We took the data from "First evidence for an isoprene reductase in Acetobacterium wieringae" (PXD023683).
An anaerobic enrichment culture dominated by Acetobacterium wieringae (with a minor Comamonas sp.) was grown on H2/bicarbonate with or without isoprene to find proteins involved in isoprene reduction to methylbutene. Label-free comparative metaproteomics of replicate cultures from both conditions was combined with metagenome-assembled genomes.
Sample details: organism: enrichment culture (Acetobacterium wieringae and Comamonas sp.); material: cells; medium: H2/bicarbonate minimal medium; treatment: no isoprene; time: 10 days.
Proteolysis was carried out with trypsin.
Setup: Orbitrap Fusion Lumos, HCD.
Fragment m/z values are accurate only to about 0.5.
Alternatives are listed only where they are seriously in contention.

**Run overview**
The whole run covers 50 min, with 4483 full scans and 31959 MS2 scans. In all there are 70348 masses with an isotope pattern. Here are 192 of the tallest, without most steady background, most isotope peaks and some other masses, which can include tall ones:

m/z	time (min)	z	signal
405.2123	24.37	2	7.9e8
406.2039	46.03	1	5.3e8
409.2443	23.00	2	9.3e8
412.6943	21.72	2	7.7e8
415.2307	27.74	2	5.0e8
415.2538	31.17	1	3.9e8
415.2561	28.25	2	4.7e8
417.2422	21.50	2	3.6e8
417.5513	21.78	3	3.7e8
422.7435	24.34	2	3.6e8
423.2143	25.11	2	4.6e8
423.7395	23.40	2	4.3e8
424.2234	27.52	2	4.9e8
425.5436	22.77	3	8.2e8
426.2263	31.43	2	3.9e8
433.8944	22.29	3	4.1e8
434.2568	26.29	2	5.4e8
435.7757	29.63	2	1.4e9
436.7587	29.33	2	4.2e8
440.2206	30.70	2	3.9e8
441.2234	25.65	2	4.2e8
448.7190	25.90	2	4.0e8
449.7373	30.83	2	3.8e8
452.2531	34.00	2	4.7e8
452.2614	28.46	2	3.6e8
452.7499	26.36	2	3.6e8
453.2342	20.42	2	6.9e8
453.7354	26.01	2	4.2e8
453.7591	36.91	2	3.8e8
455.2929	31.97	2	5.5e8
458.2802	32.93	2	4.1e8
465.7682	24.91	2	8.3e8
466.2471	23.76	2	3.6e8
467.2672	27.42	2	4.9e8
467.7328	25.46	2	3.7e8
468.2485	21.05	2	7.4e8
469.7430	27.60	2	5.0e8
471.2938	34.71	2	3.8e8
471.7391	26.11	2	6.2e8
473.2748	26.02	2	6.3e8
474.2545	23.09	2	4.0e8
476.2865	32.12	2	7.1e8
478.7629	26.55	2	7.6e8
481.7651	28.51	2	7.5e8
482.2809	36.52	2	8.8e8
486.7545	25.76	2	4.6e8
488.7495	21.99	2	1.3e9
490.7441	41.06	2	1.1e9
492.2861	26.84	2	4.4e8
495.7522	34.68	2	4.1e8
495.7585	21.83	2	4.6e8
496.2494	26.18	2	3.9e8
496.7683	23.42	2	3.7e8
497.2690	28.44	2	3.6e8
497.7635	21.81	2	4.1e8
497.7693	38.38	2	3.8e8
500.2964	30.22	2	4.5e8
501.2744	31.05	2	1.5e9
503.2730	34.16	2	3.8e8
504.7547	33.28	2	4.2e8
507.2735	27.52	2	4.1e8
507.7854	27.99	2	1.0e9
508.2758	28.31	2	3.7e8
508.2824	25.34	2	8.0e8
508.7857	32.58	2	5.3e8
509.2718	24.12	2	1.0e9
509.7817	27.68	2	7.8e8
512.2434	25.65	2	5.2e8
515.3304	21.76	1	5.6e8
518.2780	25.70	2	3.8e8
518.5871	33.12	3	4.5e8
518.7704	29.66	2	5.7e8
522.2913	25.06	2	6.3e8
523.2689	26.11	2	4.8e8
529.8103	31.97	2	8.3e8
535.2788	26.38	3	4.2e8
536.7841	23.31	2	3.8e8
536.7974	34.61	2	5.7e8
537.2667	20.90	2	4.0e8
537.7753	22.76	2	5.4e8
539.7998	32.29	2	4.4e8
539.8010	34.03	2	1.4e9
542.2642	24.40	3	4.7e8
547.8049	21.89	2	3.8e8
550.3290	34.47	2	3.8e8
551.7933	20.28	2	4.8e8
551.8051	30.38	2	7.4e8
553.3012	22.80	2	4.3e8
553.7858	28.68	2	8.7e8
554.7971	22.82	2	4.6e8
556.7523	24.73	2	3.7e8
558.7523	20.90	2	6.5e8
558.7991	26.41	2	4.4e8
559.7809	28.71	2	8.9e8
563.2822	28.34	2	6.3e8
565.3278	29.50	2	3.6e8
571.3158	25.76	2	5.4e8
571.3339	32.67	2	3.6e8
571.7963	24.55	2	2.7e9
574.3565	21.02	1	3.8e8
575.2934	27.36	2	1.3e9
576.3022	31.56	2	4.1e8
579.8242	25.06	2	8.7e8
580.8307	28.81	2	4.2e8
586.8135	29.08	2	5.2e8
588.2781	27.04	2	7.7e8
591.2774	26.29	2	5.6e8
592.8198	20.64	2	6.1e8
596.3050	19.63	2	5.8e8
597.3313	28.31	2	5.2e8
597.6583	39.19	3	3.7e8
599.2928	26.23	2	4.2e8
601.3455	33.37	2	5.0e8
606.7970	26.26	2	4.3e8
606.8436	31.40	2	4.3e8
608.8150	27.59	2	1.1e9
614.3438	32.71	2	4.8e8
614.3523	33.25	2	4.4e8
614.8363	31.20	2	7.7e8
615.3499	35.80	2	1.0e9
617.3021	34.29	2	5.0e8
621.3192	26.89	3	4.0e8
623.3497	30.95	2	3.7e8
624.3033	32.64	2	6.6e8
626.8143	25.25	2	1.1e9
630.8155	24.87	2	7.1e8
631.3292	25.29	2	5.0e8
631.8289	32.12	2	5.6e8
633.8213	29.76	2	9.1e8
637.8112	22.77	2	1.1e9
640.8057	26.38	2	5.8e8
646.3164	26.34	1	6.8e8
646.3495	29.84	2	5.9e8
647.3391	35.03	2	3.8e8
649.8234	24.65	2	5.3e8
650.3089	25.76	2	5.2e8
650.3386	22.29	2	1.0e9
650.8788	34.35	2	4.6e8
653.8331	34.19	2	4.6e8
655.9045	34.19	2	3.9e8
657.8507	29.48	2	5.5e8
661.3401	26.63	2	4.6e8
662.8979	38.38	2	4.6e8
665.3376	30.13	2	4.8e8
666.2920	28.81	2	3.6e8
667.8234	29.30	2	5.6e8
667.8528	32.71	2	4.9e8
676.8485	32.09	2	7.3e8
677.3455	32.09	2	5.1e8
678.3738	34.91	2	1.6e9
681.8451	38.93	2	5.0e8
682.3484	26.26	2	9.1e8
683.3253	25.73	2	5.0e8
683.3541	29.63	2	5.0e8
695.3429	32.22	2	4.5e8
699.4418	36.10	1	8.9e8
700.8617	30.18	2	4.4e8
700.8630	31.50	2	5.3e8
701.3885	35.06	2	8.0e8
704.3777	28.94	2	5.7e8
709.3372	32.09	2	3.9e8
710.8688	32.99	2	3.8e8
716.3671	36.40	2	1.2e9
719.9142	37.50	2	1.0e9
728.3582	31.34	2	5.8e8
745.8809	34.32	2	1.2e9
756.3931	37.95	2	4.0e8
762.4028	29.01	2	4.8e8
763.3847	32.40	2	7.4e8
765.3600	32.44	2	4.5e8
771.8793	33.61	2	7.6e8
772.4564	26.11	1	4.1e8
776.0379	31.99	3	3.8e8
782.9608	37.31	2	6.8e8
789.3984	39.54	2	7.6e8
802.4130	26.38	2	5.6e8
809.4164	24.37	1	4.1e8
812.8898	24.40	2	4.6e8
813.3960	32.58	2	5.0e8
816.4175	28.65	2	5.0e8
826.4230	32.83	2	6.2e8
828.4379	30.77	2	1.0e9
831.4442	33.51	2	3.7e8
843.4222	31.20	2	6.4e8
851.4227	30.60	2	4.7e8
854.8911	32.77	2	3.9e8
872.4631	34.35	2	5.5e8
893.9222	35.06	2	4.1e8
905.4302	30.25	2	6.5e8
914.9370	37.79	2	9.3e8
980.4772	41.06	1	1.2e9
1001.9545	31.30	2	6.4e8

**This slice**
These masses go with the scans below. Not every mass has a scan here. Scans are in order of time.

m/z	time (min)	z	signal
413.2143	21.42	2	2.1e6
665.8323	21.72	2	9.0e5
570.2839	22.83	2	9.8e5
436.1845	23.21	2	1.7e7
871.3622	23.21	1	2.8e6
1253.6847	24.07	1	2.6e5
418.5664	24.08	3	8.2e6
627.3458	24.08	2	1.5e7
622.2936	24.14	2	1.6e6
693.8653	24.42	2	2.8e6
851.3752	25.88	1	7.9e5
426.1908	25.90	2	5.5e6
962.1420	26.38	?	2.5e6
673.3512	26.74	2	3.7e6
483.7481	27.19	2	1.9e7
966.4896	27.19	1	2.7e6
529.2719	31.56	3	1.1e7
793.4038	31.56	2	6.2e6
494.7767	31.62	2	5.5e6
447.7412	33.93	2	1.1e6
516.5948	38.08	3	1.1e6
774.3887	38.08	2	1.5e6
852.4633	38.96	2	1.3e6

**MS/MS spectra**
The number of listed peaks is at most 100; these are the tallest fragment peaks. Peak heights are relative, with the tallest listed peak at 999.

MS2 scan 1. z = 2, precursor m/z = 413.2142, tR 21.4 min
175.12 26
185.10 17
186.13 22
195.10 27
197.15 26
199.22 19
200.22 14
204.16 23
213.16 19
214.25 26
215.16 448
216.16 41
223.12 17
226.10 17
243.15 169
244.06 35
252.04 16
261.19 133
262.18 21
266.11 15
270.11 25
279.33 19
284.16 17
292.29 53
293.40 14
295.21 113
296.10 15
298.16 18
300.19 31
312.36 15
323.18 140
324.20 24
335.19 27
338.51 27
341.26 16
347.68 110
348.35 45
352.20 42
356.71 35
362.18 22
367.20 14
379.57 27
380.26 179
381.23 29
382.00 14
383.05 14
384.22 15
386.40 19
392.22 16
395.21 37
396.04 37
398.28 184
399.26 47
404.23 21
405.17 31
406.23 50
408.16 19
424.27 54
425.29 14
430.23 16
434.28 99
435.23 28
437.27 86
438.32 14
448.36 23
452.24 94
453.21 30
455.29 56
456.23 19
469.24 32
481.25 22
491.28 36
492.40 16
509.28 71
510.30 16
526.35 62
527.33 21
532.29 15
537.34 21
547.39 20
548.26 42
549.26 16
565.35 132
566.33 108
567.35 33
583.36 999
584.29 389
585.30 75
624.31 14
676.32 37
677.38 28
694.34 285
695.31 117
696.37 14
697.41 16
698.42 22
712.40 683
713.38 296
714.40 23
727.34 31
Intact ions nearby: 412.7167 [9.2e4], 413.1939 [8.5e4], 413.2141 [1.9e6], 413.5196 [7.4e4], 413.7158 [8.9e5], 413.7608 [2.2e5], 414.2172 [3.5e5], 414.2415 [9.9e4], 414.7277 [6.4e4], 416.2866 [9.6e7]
Interpretation: IEGGAHGGK (confident)
Identified fragments:
186.13	y2-H2O
204.16	y2
215.16	a2
243.15	b2
261.19	y3
300.19	b3
347.68	y8-H2O^2
380.26	y4-H2O
398.28	y4
399.26	y4+i
452.24	y5-NH3
453.21	y5-NH3+i
469.24	y5
509.28	y6-NH3
510.30	y6-NH3+i
526.35	y6
527.33	y6+i
565.35	b6
583.36	y7
584.29	y7+i
694.34	y8-H2O
695.31	y8-H2O+i
712.40	y8
713.38	y8+i

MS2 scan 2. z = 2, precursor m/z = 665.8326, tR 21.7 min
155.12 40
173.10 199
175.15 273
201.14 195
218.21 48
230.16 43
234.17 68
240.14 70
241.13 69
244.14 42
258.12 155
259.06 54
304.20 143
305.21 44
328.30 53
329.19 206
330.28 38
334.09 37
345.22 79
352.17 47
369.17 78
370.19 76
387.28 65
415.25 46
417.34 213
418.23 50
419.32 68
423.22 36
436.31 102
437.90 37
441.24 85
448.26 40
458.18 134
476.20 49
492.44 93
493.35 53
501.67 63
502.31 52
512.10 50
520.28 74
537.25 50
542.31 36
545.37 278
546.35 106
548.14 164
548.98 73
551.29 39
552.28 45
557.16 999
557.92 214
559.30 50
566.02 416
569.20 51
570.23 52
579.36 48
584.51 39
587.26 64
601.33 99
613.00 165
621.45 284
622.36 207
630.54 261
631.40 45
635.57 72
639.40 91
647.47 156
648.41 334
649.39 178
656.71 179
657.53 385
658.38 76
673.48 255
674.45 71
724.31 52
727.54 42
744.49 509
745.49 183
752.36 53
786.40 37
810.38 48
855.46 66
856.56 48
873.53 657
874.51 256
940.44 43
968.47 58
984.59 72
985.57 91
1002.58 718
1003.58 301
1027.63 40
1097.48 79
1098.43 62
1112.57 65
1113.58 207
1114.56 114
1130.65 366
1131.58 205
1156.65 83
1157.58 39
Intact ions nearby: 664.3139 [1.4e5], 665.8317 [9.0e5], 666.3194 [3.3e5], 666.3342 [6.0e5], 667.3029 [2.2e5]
Interpretation: AEQEEAQKIER (confident)
Identified fragments:
173.10	a2
175.15	y1
201.14	b2
304.20	y2
329.19	b3
417.34	y3
418.23	y3+i
441.24	b4-NH3
458.18	b4
545.37	y4
546.35	y4+i
559.30	a5
566.02	y9^2
569.20	b5-H2O
570.23	b5-NH3
587.26	b5
621.45	y10-H2O^2
630.54	y10^2
656.71	precursor-H2O^2
673.48	y5
674.45	y5+i
727.54	y6-NH3
744.49	y6
745.49	y6+i
786.40	b7
855.46	y7-H2O
873.53	y7
874.51	y7+i
984.59	y8-H2O
985.57	y8-NH3
1002.58	y8
1003.58	y8+i
1027.63	b9
1112.57	y9-H2O
1113.58	y9-NH3
1114.56	y9-NH3+i
1130.65	y9
1131.58	y9+i
1156.65	b10
1157.58	b10+i

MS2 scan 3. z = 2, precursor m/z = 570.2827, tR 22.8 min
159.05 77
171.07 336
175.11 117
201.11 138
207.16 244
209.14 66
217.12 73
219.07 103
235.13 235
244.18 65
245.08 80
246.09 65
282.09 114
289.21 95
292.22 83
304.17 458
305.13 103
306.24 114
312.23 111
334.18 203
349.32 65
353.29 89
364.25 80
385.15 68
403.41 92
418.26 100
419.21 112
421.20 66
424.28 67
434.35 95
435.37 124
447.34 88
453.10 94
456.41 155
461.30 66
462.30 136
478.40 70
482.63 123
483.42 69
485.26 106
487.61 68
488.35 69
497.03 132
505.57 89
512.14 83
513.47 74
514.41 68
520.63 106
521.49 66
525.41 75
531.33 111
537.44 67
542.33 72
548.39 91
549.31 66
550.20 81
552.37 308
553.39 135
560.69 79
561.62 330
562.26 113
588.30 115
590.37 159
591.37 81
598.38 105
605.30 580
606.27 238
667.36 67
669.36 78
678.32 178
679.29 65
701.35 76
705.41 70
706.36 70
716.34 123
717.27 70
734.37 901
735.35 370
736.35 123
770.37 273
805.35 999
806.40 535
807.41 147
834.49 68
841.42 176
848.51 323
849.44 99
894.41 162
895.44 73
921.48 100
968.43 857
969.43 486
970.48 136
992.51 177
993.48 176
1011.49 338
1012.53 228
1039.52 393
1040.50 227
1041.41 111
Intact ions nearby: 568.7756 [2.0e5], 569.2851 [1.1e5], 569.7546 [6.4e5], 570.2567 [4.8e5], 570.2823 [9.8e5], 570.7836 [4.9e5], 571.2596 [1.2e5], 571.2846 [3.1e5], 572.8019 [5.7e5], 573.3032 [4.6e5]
Interpretation: KYGIKN[Deamidated]ESAE (confident)
Identified fragments:
201.11	y2-H2O
219.07	y2
292.22	b2
306.24	y3
349.32	b3
434.35	a4
435.37	y4
462.30	b4
550.20	y5
561.62	precursor-H2O^2
590.37	b5
591.37	b5+i
678.32	y6
679.29	y6+i
705.41	b6
834.49	b7
848.51	y8
849.44	y8+i
921.48	b8
992.51	b9
1011.49	y9
1012.53	y9+i

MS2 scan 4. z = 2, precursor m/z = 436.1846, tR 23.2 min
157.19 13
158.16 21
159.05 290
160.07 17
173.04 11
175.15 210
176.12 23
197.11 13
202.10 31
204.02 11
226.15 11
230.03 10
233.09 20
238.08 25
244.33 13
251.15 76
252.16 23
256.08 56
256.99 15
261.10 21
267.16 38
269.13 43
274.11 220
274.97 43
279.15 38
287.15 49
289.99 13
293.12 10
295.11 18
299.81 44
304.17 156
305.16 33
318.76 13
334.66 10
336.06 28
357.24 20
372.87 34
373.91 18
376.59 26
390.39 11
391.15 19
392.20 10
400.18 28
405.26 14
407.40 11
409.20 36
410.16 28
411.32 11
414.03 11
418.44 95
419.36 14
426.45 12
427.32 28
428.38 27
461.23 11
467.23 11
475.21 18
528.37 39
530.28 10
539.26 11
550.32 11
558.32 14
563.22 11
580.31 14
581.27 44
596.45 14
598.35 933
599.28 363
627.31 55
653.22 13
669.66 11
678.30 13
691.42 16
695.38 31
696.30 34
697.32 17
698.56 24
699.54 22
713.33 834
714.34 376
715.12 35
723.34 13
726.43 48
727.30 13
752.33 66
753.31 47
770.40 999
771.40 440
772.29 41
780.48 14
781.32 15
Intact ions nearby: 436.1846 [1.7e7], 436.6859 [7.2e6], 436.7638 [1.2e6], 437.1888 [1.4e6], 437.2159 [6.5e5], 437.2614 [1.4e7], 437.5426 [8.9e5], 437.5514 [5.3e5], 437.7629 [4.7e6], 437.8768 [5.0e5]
Interpretation: TGDYMER (fairly confident)
Identified fragments:
158.16	y1-NH3
159.05	b2
175.15	y1
256.08	b3-H2O
274.11	b3
287.15	y2-NH3
304.17	y2
409.20	a4
581.27	y4-NH3
598.35	y4
599.28	y4+i
695.38	y5-H2O
696.30	y5-NH3
713.33	y5
714.34	y5+i
752.33	y6-H2O
770.40	y6
771.40	y6+i

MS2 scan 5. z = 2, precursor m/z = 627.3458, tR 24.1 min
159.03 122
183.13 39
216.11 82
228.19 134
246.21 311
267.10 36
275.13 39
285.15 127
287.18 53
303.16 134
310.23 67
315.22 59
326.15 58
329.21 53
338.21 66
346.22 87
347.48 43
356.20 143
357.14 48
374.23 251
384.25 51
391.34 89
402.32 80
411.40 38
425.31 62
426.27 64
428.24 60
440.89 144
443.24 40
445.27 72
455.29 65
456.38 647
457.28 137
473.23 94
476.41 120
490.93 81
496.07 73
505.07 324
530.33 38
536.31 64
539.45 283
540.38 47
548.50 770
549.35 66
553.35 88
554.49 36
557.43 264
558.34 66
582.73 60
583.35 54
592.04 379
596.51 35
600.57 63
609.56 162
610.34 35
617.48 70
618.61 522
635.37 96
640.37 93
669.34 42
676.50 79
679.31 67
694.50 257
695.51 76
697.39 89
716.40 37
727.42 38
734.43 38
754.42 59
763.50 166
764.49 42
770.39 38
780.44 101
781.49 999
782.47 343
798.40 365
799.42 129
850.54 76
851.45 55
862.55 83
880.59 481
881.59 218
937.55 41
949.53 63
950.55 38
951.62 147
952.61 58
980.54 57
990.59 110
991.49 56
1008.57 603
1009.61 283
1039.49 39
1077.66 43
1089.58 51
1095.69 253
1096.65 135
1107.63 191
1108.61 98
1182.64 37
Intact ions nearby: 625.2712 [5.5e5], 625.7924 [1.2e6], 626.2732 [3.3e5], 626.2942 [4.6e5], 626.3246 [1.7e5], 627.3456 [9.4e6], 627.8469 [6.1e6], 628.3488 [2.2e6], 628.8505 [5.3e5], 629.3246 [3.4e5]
Interpretation: ASSGAVSHTPIVK (confident)
Identified fragments:
159.03	b2
228.19	b3-H2O or y2-H2O
246.21	y2 or b3
275.13	a4
285.15	b4-H2O
303.16	b4
346.22	a5
356.20	b5-H2O
357.14	b5-H2O+i
374.23	b5
391.34	y7^2
440.89	y8^2
445.27	a6
455.29	b6-H2O
456.38	y4
457.28	y4+i
473.23	b6
476.41	y9^2
505.07	y10^2 or b11^2
539.45	y5-H2O or y11-H2O^2
548.50	y11^2
557.43	y5
558.34	y5+i
592.04	y12^2
618.61	precursor-H2O^2
669.34	a8
676.50	y6-H2O
679.31	b8-H2O
694.50	y6
695.51	y6+i
697.39	b8
763.50	y7-H2O
770.39	a9
780.44	b9-H2O
781.49	y7
782.47	y7+i
798.40	b9
799.42	b9+i
862.55	y8-H2O
880.59	y8
881.59	y8+i
951.62	y9
952.61	y9+i
980.54	a11
990.59	b11-H2O or y10-H2O
1008.57	y10 or b11
1077.66	y11-H2O
1089.58	b12-H2O
1095.69	y11
1096.65	y11+i
1107.63	b12
1108.61	b12+i
1182.64	y12

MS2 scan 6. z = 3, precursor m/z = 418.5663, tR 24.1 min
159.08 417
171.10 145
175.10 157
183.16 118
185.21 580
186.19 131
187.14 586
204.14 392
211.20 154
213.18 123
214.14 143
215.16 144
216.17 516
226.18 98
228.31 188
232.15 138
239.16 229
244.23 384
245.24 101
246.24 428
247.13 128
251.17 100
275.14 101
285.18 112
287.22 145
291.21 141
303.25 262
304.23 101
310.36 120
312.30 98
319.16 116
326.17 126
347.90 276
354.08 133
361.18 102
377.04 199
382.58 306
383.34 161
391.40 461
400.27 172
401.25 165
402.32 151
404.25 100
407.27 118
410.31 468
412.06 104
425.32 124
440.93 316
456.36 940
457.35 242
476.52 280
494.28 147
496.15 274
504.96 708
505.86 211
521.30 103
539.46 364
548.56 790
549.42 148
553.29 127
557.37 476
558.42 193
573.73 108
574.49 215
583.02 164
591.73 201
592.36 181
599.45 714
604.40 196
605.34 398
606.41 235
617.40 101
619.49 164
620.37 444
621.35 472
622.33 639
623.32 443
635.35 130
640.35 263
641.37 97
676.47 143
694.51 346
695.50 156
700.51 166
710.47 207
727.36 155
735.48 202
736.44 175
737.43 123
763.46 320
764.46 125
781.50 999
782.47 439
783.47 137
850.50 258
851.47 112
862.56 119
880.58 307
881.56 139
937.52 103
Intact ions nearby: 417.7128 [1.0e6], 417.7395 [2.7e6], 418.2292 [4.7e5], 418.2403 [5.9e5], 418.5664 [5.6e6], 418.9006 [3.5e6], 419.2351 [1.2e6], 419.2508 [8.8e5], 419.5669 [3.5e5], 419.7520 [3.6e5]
Same neutral mass as scan 5, in a different charge state and at about the same time. Shared peaks include scan 5's y5, y6, y7, y7^2, y8, y8^2, y9^2 and y11^2.
Interpretation: ASSGAVSHTPIVK (confident)
Identified fragments:
159.08	b2
246.24	y2
285.18	b4-H2O
303.25	b4
347.90	y6^2
391.40	y7^2
440.93	y8^2
456.36	y4
457.35	y4+i
476.52	y9^2
504.96	y10^2 or b11^2
548.56	y11^2
557.37	y5
558.42	y5+i
694.51	y6
695.50	y6+i
781.50	y7
782.47	y7+i
880.58	y8
881.56	y8+i

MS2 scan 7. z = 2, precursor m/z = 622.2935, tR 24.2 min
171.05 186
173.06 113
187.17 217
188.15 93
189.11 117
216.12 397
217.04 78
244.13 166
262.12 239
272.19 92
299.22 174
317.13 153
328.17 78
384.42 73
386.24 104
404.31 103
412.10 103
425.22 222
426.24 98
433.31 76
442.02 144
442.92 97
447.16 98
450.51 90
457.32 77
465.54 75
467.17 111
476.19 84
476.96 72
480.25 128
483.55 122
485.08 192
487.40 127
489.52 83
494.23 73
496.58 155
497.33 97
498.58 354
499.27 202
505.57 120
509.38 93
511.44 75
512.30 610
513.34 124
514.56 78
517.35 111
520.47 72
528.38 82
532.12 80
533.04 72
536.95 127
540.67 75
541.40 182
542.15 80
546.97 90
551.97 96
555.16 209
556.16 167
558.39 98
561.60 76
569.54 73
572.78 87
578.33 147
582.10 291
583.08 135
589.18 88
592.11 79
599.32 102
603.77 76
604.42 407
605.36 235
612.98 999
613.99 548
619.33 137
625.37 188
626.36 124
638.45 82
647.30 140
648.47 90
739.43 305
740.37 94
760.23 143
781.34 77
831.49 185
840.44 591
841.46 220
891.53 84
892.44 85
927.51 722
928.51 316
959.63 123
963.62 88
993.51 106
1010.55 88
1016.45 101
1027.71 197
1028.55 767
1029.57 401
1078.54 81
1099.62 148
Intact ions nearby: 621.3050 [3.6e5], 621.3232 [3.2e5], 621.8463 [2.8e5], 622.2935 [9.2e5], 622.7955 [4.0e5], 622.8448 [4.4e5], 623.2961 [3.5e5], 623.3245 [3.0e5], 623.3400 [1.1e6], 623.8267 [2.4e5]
Interpretation: SGATSTNISYDK (confident)
Identified fragments:
216.12	b3
244.13	y2-H2O
262.12	y2
299.22	b4-H2O
317.13	b4
386.24	b5-H2O
404.31	b5
425.22	y3
494.23	y4-H2O
512.30	y4
513.34	y4+i
612.98	precursor-H2O^2
619.33	b7
625.37	y5
739.43	y6
740.37	y6+i
840.44	y7
841.46	y7+i
927.51	y8
928.51	y8+i
1010.55	y9-H2O
1028.55	y9
1029.57	y9+i
1099.62	y10

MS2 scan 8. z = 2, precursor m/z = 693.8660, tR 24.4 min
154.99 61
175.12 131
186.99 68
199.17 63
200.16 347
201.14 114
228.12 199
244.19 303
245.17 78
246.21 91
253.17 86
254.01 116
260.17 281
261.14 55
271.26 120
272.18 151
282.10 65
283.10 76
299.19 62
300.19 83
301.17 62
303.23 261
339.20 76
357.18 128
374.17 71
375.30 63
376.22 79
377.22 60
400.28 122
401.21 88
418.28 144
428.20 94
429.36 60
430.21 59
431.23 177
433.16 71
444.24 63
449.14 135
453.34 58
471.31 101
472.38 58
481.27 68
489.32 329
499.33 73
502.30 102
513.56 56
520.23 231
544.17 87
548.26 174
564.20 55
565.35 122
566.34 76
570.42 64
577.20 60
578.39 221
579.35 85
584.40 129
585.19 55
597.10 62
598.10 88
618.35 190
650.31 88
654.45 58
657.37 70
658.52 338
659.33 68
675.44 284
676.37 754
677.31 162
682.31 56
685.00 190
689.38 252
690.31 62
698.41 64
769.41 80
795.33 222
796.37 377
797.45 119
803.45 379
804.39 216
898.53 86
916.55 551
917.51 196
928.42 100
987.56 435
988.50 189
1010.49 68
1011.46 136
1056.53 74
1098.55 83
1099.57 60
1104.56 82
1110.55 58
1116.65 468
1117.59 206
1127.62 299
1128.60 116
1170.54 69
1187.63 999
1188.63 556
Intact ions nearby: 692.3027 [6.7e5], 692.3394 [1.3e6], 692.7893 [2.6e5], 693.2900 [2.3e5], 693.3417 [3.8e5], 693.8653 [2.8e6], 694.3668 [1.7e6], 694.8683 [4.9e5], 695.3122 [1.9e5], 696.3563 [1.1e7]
Interpretation: AKAEALNAEGGDIK (confident)
Identified fragments:
200.16	b2
253.17	b3-H2O
260.17	y2
271.26	b3
375.30	y3
400.28	b4
453.34	b5-H2O
471.31	b5
489.32	y5
584.40	b6
618.35	y6
658.52	y13^2
685.00	precursor-H2O^2
689.38	y7
690.31	y7+i
698.41	b7
769.41	b8
803.45	y8
804.39	y8+i
898.53	b9
916.55	y9
917.51	y9+i
987.56	y10
988.50	y10+i
1098.55	y11-H2O
1110.55	b12-NH3
1116.65	y11
1117.59	y11+i
1127.62	b12
1128.60	b12+i
1170.54	y12-NH3
1187.63	y12
1188.63	y12+i

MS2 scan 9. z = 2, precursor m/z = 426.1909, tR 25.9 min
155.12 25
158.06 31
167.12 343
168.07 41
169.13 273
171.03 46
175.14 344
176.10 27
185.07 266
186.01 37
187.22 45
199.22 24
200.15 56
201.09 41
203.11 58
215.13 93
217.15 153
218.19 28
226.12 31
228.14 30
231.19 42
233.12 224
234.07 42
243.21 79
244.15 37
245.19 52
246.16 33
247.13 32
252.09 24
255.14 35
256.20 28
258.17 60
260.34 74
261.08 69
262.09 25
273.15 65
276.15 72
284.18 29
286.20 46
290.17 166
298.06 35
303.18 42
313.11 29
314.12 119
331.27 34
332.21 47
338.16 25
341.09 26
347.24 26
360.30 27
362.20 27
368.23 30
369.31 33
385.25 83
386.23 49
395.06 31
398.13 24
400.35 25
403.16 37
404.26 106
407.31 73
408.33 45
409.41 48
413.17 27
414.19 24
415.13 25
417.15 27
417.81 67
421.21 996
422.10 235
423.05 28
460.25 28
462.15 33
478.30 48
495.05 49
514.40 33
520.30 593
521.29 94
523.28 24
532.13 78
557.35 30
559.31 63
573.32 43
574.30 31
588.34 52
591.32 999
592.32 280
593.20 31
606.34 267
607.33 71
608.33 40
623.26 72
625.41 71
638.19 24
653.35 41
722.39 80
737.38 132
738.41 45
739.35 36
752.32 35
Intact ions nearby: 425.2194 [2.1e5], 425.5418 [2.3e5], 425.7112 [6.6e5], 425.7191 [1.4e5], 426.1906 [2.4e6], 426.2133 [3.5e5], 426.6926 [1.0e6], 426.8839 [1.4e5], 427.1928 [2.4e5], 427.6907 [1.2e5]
Interpretation: EMAVMDR (confident)
Identified fragments:
175.14	y1
233.12	a2
261.08	b2
290.17	y2
314.12	b3-H2O
332.21	b3
404.26	y3-NH3
413.17	b4-H2O
421.21	y3
422.10	y3+i
520.30	y4
521.29	y4+i
573.32	y5-H2O
591.32	y5
592.32	y5+i
722.39	y6

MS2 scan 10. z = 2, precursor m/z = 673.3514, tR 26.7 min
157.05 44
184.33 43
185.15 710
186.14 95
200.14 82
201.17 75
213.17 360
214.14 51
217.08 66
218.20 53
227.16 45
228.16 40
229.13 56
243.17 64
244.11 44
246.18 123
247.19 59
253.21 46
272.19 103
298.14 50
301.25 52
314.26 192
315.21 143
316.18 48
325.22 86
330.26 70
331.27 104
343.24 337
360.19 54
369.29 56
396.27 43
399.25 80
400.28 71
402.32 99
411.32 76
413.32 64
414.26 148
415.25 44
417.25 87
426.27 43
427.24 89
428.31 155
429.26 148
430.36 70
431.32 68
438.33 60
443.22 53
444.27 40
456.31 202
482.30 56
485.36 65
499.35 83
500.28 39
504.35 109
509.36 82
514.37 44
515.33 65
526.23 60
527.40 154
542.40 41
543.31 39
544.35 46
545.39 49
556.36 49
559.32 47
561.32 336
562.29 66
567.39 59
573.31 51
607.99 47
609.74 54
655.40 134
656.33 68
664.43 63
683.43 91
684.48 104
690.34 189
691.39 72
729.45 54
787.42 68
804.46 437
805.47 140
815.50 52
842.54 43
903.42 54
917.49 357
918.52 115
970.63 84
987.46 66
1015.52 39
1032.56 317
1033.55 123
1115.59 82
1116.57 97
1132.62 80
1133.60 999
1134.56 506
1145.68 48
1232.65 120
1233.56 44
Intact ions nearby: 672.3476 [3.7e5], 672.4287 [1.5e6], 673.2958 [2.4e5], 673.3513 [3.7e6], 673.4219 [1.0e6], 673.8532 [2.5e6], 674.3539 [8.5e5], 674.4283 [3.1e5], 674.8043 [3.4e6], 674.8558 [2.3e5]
Interpretation: IVTDLNEGSGNVK (confident)
Identified fragments:
185.15	a2
213.17	b2
246.18	y2
272.19	y6-H2O^2
314.26	b3
343.24	y3-NH3
360.19	y3
399.25	y4-H2O
411.32	b4-H2O
417.25	y4
429.26	b4
504.35	y5
514.37	a5
542.40	b5
544.35	y6-NH3
561.32	y6
562.29	y6+i
690.34	y7
691.39	y7+i
787.42	y8-NH3
804.46	y8
805.47	y8+i
842.54	b8
917.49	y9
918.52	y9+i
1015.52	y10-NH3
1032.56	y10
1033.55	y10+i
1115.59	y11-H2O
1116.57	y11-NH3
1133.60	y11
1134.56	y11+i
1232.65	y12
1233.56	y12+i

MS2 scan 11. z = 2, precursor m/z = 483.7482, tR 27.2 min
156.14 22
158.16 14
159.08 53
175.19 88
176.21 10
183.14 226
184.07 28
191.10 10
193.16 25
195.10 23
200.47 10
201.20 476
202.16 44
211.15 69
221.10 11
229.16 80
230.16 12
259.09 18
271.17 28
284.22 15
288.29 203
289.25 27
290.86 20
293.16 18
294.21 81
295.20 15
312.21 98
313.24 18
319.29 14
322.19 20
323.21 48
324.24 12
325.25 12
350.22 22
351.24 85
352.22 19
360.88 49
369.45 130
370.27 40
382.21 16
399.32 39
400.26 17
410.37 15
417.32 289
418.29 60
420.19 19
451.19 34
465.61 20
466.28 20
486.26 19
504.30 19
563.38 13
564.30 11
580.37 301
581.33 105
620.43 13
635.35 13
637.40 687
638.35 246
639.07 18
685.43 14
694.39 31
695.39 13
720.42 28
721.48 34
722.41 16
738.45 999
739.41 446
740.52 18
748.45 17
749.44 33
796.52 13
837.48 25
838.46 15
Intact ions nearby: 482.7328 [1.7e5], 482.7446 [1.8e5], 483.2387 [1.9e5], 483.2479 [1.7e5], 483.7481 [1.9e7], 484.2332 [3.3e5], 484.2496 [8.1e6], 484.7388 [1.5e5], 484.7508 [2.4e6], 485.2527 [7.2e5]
Interpretation: EVTGYEIR (confident)
Identified fragments:
175.19	y1
201.20	a2
211.15	b2-H2O
229.16	b2
271.17	y2-NH3
288.29	y2
290.86	y4^2
312.21	b3-H2O
399.32	y3-H2O
417.32	y3
418.29	y3+i
580.37	y4
581.33	y4+i
637.40	y5
638.35	y5+i
720.42	y6-H2O
721.48	y6-NH3
722.41	y6-NH3+i
738.45	y6
739.41	y6+i
837.48	y7
838.46	y7+i

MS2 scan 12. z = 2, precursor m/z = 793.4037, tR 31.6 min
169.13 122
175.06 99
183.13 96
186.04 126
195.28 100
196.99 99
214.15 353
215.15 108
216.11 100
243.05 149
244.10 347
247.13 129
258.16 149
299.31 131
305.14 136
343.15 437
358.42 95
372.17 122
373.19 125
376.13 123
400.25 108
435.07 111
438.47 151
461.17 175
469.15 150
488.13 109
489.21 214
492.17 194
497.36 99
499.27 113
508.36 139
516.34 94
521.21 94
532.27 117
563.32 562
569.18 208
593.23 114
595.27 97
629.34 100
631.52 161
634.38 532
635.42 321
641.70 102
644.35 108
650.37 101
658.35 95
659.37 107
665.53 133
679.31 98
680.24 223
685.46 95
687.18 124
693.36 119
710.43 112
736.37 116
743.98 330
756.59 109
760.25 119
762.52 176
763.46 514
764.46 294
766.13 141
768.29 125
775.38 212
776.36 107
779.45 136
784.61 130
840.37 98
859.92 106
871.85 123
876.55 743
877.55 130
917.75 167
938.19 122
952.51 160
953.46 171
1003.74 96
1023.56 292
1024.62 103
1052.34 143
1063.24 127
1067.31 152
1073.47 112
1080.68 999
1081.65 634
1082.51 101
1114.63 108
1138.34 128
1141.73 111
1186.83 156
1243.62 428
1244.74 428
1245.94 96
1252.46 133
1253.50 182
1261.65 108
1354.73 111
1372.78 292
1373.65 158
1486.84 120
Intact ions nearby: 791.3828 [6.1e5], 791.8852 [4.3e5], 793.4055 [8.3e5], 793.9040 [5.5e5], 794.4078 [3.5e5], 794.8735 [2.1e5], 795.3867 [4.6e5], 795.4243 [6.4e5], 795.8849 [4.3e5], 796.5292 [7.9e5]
Interpretation: VNEYGFIEAPYRK (confident)
Identified fragments:
214.15	b2
343.15	b3
489.21	b4-NH3
563.32	y4 or b5
634.38	y5
693.36	b6-NH3
710.43	b6
743.98	y12^2
763.46	y6
764.46	y6+i
784.61	precursor-H2O^2
876.55	y7
877.55	y7+i
952.51	b8
1023.56	y8 or b9
1080.68	y9
1081.65	y9+i
1243.62	y10
1354.73	y11-H2O
1372.78	y11
1373.65	y11+i
1486.84	y12

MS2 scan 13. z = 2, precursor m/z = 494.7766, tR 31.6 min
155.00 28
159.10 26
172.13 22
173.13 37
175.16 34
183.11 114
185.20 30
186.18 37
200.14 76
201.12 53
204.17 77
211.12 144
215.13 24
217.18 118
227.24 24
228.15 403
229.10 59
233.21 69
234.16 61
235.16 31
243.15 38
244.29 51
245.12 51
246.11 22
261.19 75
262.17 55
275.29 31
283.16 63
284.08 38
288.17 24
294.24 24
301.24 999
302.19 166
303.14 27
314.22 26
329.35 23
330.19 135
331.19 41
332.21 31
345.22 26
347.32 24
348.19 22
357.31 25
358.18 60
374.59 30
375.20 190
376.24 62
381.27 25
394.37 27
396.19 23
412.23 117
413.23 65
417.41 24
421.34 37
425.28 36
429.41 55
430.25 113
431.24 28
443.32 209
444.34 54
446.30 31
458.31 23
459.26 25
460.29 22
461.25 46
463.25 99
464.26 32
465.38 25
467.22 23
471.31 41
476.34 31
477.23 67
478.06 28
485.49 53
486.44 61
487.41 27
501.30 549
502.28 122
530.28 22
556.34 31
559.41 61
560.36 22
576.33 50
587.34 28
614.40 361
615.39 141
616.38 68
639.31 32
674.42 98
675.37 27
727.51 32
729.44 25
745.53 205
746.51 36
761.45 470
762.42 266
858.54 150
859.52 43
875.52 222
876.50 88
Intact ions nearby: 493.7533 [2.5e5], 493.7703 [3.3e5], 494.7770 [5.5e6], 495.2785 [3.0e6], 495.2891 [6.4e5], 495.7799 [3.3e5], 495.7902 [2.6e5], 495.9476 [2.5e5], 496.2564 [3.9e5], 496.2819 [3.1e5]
Interpretation: LNFIAEPGK (confident)
Identified fragments:
186.18	y2-H2O
200.14	a2
204.17	y2
211.12	b2-NH3
228.15	b2
283.16	y3-H2O
301.24	y3
347.32	a3
357.31	b3-H2O
358.18	b3-NH3
375.20	b3
376.24	b3+i
412.23	y4-H2O
430.25	y4
431.24	y4+i
471.31	b4-NH3
501.30	y5
502.28	y5+i
559.41	b5
560.36	b5+i
614.40	y6
615.39	y6+i
761.45	y7
762.42	y7+i
858.54	y8-NH3
859.52	y8-NH3+i
875.52	y8
876.50	y8+i

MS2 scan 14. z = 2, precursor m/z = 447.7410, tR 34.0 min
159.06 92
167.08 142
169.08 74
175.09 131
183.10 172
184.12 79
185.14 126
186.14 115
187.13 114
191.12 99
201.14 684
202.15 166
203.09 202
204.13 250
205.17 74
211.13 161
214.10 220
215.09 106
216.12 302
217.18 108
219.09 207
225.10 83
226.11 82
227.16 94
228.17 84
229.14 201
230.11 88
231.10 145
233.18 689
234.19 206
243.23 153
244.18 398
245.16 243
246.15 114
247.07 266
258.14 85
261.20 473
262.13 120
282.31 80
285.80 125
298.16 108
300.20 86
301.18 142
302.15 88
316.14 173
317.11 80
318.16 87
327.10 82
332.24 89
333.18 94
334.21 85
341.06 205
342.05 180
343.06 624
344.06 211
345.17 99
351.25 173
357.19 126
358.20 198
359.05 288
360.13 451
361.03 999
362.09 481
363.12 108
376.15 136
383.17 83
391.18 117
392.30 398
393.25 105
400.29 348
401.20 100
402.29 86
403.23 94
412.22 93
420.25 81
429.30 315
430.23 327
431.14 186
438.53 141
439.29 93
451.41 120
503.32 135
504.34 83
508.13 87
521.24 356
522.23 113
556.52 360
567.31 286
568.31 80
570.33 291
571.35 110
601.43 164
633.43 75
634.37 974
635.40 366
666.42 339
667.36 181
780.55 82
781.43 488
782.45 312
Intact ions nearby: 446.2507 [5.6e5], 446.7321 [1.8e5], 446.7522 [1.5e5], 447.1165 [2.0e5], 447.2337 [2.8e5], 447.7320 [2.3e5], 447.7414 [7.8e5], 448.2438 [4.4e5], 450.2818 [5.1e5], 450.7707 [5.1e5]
Interpretation: LFLEMGGK (confident)
Identified fragments:
204.13	y2
233.18	a2
243.23	b2-H2O or y3-H2O
261.20	y3 or b2
392.30	y4
393.25	y4+i
503.32	b4
521.24	y5
522.23	y5+i
634.37	y6
635.40	y6+i
781.43	y7
782.45	y7+i

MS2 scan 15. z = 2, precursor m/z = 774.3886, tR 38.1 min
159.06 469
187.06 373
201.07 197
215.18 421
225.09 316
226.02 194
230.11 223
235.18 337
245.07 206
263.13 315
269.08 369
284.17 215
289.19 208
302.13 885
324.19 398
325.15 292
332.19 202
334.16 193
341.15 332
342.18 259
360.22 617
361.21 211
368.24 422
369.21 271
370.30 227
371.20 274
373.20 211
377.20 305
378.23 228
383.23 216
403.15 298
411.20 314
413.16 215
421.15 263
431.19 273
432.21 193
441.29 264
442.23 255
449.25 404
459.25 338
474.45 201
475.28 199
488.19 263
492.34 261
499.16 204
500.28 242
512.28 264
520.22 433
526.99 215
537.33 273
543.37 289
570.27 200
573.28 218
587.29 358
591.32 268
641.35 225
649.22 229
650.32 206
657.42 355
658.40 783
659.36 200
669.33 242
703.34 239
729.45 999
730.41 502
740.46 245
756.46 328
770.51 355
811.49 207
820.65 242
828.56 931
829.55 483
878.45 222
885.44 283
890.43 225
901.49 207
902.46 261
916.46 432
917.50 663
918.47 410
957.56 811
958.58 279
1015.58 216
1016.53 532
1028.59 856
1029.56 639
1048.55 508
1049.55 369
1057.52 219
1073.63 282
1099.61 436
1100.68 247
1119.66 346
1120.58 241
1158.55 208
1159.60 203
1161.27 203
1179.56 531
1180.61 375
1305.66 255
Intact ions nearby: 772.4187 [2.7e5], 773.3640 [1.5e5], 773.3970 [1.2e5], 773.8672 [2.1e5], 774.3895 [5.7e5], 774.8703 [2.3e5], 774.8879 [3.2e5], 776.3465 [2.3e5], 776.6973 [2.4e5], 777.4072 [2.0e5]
Interpretation: ADDFAAEVAAQVAAAK (confident)
Identified fragments:
159.06	a2
187.06	b2
284.17	b3-H2O
289.19	y3
302.13	b3
360.22	y4
361.21	y4+i
421.15	a4
431.19	b4-H2O
441.29	y5-H2O
449.25	b4
459.25	y5
520.22	b5
573.28	b6-H2O
587.29	y6
591.32	b6
641.35	y7-NH3
658.40	y7
659.36	y7+i
729.45	y8
730.41	y8+i
811.49	y9-NH3
828.56	y9
829.55	y9+i
890.43	b9
957.56	y10
958.58	y10+i
1028.59	y11
1029.56	y11+i
1099.61	y12
1100.68	y12+i

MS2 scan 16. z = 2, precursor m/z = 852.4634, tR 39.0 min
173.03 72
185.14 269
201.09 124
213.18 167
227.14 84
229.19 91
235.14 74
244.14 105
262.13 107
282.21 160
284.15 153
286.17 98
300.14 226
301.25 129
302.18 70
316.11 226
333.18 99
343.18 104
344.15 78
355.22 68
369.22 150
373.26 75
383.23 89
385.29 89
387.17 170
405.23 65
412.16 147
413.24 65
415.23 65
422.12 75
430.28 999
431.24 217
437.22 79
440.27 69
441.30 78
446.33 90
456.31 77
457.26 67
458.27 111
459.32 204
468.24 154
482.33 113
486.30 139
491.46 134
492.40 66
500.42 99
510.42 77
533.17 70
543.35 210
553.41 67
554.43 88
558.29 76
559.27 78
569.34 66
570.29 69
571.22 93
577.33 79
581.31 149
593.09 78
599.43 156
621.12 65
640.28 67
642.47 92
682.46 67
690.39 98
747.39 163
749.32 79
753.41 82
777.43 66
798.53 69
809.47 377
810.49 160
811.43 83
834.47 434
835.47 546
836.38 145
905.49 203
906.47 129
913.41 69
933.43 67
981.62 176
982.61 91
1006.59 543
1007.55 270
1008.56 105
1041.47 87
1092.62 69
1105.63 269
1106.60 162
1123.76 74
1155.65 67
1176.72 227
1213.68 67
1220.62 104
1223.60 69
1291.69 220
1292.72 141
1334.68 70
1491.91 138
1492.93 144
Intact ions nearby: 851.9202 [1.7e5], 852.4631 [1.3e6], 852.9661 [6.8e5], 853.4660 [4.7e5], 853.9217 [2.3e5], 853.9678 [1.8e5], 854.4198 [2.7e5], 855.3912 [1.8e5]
Interpretation: LVSLDAVTASGFLPADK (confident)
Identified fragments:
185.14	a2
213.18	b2
244.14	y2-H2O
262.13	y2
282.21	b3-H2O
300.14	b3
333.18	y3
385.29	a4
430.28	y4
431.24	y4+i
500.42	a5
510.42	b5-H2O
543.35	y5
553.41	y11^2
581.31	b6-H2O
599.43	b6
690.39	y6
747.39	y7
834.47	y8
905.49	y9
906.47	y9+i
1006.59	y10
1007.55	y10+i
1105.63	y11
1106.60	y11+i
1176.72	y12
1291.69	y13
1292.72	y13+i
1491.91	y15
1492.93	y15+i

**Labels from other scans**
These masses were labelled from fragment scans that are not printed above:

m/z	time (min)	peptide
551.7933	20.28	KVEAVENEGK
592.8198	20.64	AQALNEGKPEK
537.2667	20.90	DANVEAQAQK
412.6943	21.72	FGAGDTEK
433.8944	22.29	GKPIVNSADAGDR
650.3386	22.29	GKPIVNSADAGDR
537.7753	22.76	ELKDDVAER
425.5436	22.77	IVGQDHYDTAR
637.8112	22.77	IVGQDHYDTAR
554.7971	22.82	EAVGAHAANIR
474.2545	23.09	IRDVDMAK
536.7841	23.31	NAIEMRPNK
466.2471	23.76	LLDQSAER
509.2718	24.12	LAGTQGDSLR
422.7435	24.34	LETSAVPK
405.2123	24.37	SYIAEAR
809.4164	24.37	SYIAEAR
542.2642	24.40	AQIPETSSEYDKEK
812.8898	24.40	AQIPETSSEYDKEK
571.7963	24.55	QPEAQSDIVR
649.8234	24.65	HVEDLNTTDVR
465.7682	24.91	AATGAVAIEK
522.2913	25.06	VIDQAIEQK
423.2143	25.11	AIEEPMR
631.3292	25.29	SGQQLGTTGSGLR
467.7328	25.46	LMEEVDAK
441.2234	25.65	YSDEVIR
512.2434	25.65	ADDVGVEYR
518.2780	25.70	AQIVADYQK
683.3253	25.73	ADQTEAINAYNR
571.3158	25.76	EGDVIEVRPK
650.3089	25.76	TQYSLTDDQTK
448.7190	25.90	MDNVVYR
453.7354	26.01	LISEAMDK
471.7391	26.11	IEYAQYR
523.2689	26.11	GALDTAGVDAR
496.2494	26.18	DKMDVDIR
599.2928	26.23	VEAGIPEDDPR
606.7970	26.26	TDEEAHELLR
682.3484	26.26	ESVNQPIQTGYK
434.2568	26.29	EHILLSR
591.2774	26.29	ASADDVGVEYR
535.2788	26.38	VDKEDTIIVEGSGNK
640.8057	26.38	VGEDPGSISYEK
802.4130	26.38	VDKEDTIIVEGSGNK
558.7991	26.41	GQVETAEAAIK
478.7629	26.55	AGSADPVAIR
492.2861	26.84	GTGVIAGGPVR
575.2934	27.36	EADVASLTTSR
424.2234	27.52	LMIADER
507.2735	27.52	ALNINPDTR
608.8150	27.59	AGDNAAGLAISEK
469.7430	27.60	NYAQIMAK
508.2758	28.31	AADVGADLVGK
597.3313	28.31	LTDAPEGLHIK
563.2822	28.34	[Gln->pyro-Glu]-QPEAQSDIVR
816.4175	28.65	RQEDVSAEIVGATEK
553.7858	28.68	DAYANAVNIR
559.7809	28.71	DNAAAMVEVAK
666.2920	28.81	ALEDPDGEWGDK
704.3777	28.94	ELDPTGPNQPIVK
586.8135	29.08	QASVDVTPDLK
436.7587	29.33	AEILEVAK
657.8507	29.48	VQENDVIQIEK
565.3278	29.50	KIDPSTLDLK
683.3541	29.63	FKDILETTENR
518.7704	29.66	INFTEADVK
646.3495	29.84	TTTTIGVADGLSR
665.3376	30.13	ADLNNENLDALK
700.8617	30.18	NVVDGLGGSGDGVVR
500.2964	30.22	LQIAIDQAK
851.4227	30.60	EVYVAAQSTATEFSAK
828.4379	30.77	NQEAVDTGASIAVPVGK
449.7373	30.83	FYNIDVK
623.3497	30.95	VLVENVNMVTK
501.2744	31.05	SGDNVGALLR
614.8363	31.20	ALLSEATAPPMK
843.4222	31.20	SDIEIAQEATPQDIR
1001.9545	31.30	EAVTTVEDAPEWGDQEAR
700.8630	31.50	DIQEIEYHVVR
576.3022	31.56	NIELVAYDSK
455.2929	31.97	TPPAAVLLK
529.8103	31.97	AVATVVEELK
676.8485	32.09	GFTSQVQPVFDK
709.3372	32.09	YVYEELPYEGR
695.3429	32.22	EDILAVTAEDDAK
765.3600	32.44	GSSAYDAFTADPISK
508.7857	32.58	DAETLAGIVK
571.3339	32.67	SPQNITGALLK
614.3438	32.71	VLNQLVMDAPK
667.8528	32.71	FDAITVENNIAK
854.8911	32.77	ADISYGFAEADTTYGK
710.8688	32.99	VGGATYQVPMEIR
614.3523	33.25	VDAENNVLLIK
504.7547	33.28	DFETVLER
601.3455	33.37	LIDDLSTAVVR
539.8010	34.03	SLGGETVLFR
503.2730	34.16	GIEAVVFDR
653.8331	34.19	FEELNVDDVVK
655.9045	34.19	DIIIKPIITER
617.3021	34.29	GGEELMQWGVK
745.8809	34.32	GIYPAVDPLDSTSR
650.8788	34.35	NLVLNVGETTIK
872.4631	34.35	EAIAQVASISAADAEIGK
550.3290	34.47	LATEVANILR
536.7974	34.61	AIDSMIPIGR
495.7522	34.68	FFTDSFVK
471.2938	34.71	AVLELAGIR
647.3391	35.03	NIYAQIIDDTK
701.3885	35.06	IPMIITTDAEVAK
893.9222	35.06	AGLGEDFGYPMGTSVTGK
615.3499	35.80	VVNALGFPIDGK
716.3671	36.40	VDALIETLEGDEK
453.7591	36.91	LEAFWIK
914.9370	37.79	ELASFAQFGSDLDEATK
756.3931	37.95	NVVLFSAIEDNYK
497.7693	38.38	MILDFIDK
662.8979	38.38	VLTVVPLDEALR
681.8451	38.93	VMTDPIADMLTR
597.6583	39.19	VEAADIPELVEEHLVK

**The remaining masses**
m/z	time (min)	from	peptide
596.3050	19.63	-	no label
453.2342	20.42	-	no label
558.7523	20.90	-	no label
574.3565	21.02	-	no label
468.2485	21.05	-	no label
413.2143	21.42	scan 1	IEGGAHGGK
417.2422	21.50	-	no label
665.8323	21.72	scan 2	AEQEEAQKIER
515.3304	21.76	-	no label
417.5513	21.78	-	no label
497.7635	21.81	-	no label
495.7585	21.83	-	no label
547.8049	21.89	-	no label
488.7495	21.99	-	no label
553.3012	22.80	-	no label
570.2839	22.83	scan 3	KYGIKN[Deamidated]ESAE
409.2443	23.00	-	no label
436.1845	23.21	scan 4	TGDYMER
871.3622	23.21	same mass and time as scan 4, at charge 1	TGDYMER
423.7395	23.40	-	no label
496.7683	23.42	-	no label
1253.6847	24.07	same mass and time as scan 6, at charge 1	ASSGAVSHTPIVK
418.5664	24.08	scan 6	ASSGAVSHTPIVK
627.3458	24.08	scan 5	ASSGAVSHTPIVK
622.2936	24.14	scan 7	SGATSTNISYDK
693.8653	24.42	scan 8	AKAEALNAEGGDIK
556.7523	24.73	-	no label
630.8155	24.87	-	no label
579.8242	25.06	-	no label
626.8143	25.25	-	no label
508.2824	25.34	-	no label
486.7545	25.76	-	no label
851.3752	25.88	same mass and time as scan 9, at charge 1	EMAVMDR
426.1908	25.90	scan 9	EMAVMDR
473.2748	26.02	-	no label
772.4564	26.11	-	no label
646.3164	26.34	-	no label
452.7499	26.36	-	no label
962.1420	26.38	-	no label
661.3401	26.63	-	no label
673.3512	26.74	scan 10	IVTDLNEGSGNVK
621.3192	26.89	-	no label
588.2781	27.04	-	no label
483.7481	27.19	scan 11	EVTGYEIR
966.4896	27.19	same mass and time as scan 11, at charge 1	EVTGYEIR
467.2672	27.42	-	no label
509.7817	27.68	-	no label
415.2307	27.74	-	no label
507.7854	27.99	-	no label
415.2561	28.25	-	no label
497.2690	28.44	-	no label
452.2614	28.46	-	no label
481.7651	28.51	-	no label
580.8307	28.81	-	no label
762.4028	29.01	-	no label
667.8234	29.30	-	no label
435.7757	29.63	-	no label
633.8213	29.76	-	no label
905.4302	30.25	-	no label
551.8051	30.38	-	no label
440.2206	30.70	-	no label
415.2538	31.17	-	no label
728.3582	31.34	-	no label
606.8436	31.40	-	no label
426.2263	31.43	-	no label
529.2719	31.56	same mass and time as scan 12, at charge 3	VNEYGFIEAPYRK
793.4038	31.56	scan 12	VNEYGFIEAPYRK
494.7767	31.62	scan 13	LNFIAEPGK
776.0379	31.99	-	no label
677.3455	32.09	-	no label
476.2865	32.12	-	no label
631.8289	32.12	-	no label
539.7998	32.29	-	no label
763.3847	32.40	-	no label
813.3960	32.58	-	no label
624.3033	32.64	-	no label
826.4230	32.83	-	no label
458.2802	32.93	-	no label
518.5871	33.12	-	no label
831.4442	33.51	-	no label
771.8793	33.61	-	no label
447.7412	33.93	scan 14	LFLEMGGK
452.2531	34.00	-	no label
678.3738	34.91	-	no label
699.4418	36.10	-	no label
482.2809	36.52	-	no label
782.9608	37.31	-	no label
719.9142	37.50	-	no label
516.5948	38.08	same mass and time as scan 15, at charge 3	ADDFAAEVAAQVAAAK
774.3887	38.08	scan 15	ADDFAAEVAAQVAAAK
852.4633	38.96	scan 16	LVSLDAVTASGFLPADK
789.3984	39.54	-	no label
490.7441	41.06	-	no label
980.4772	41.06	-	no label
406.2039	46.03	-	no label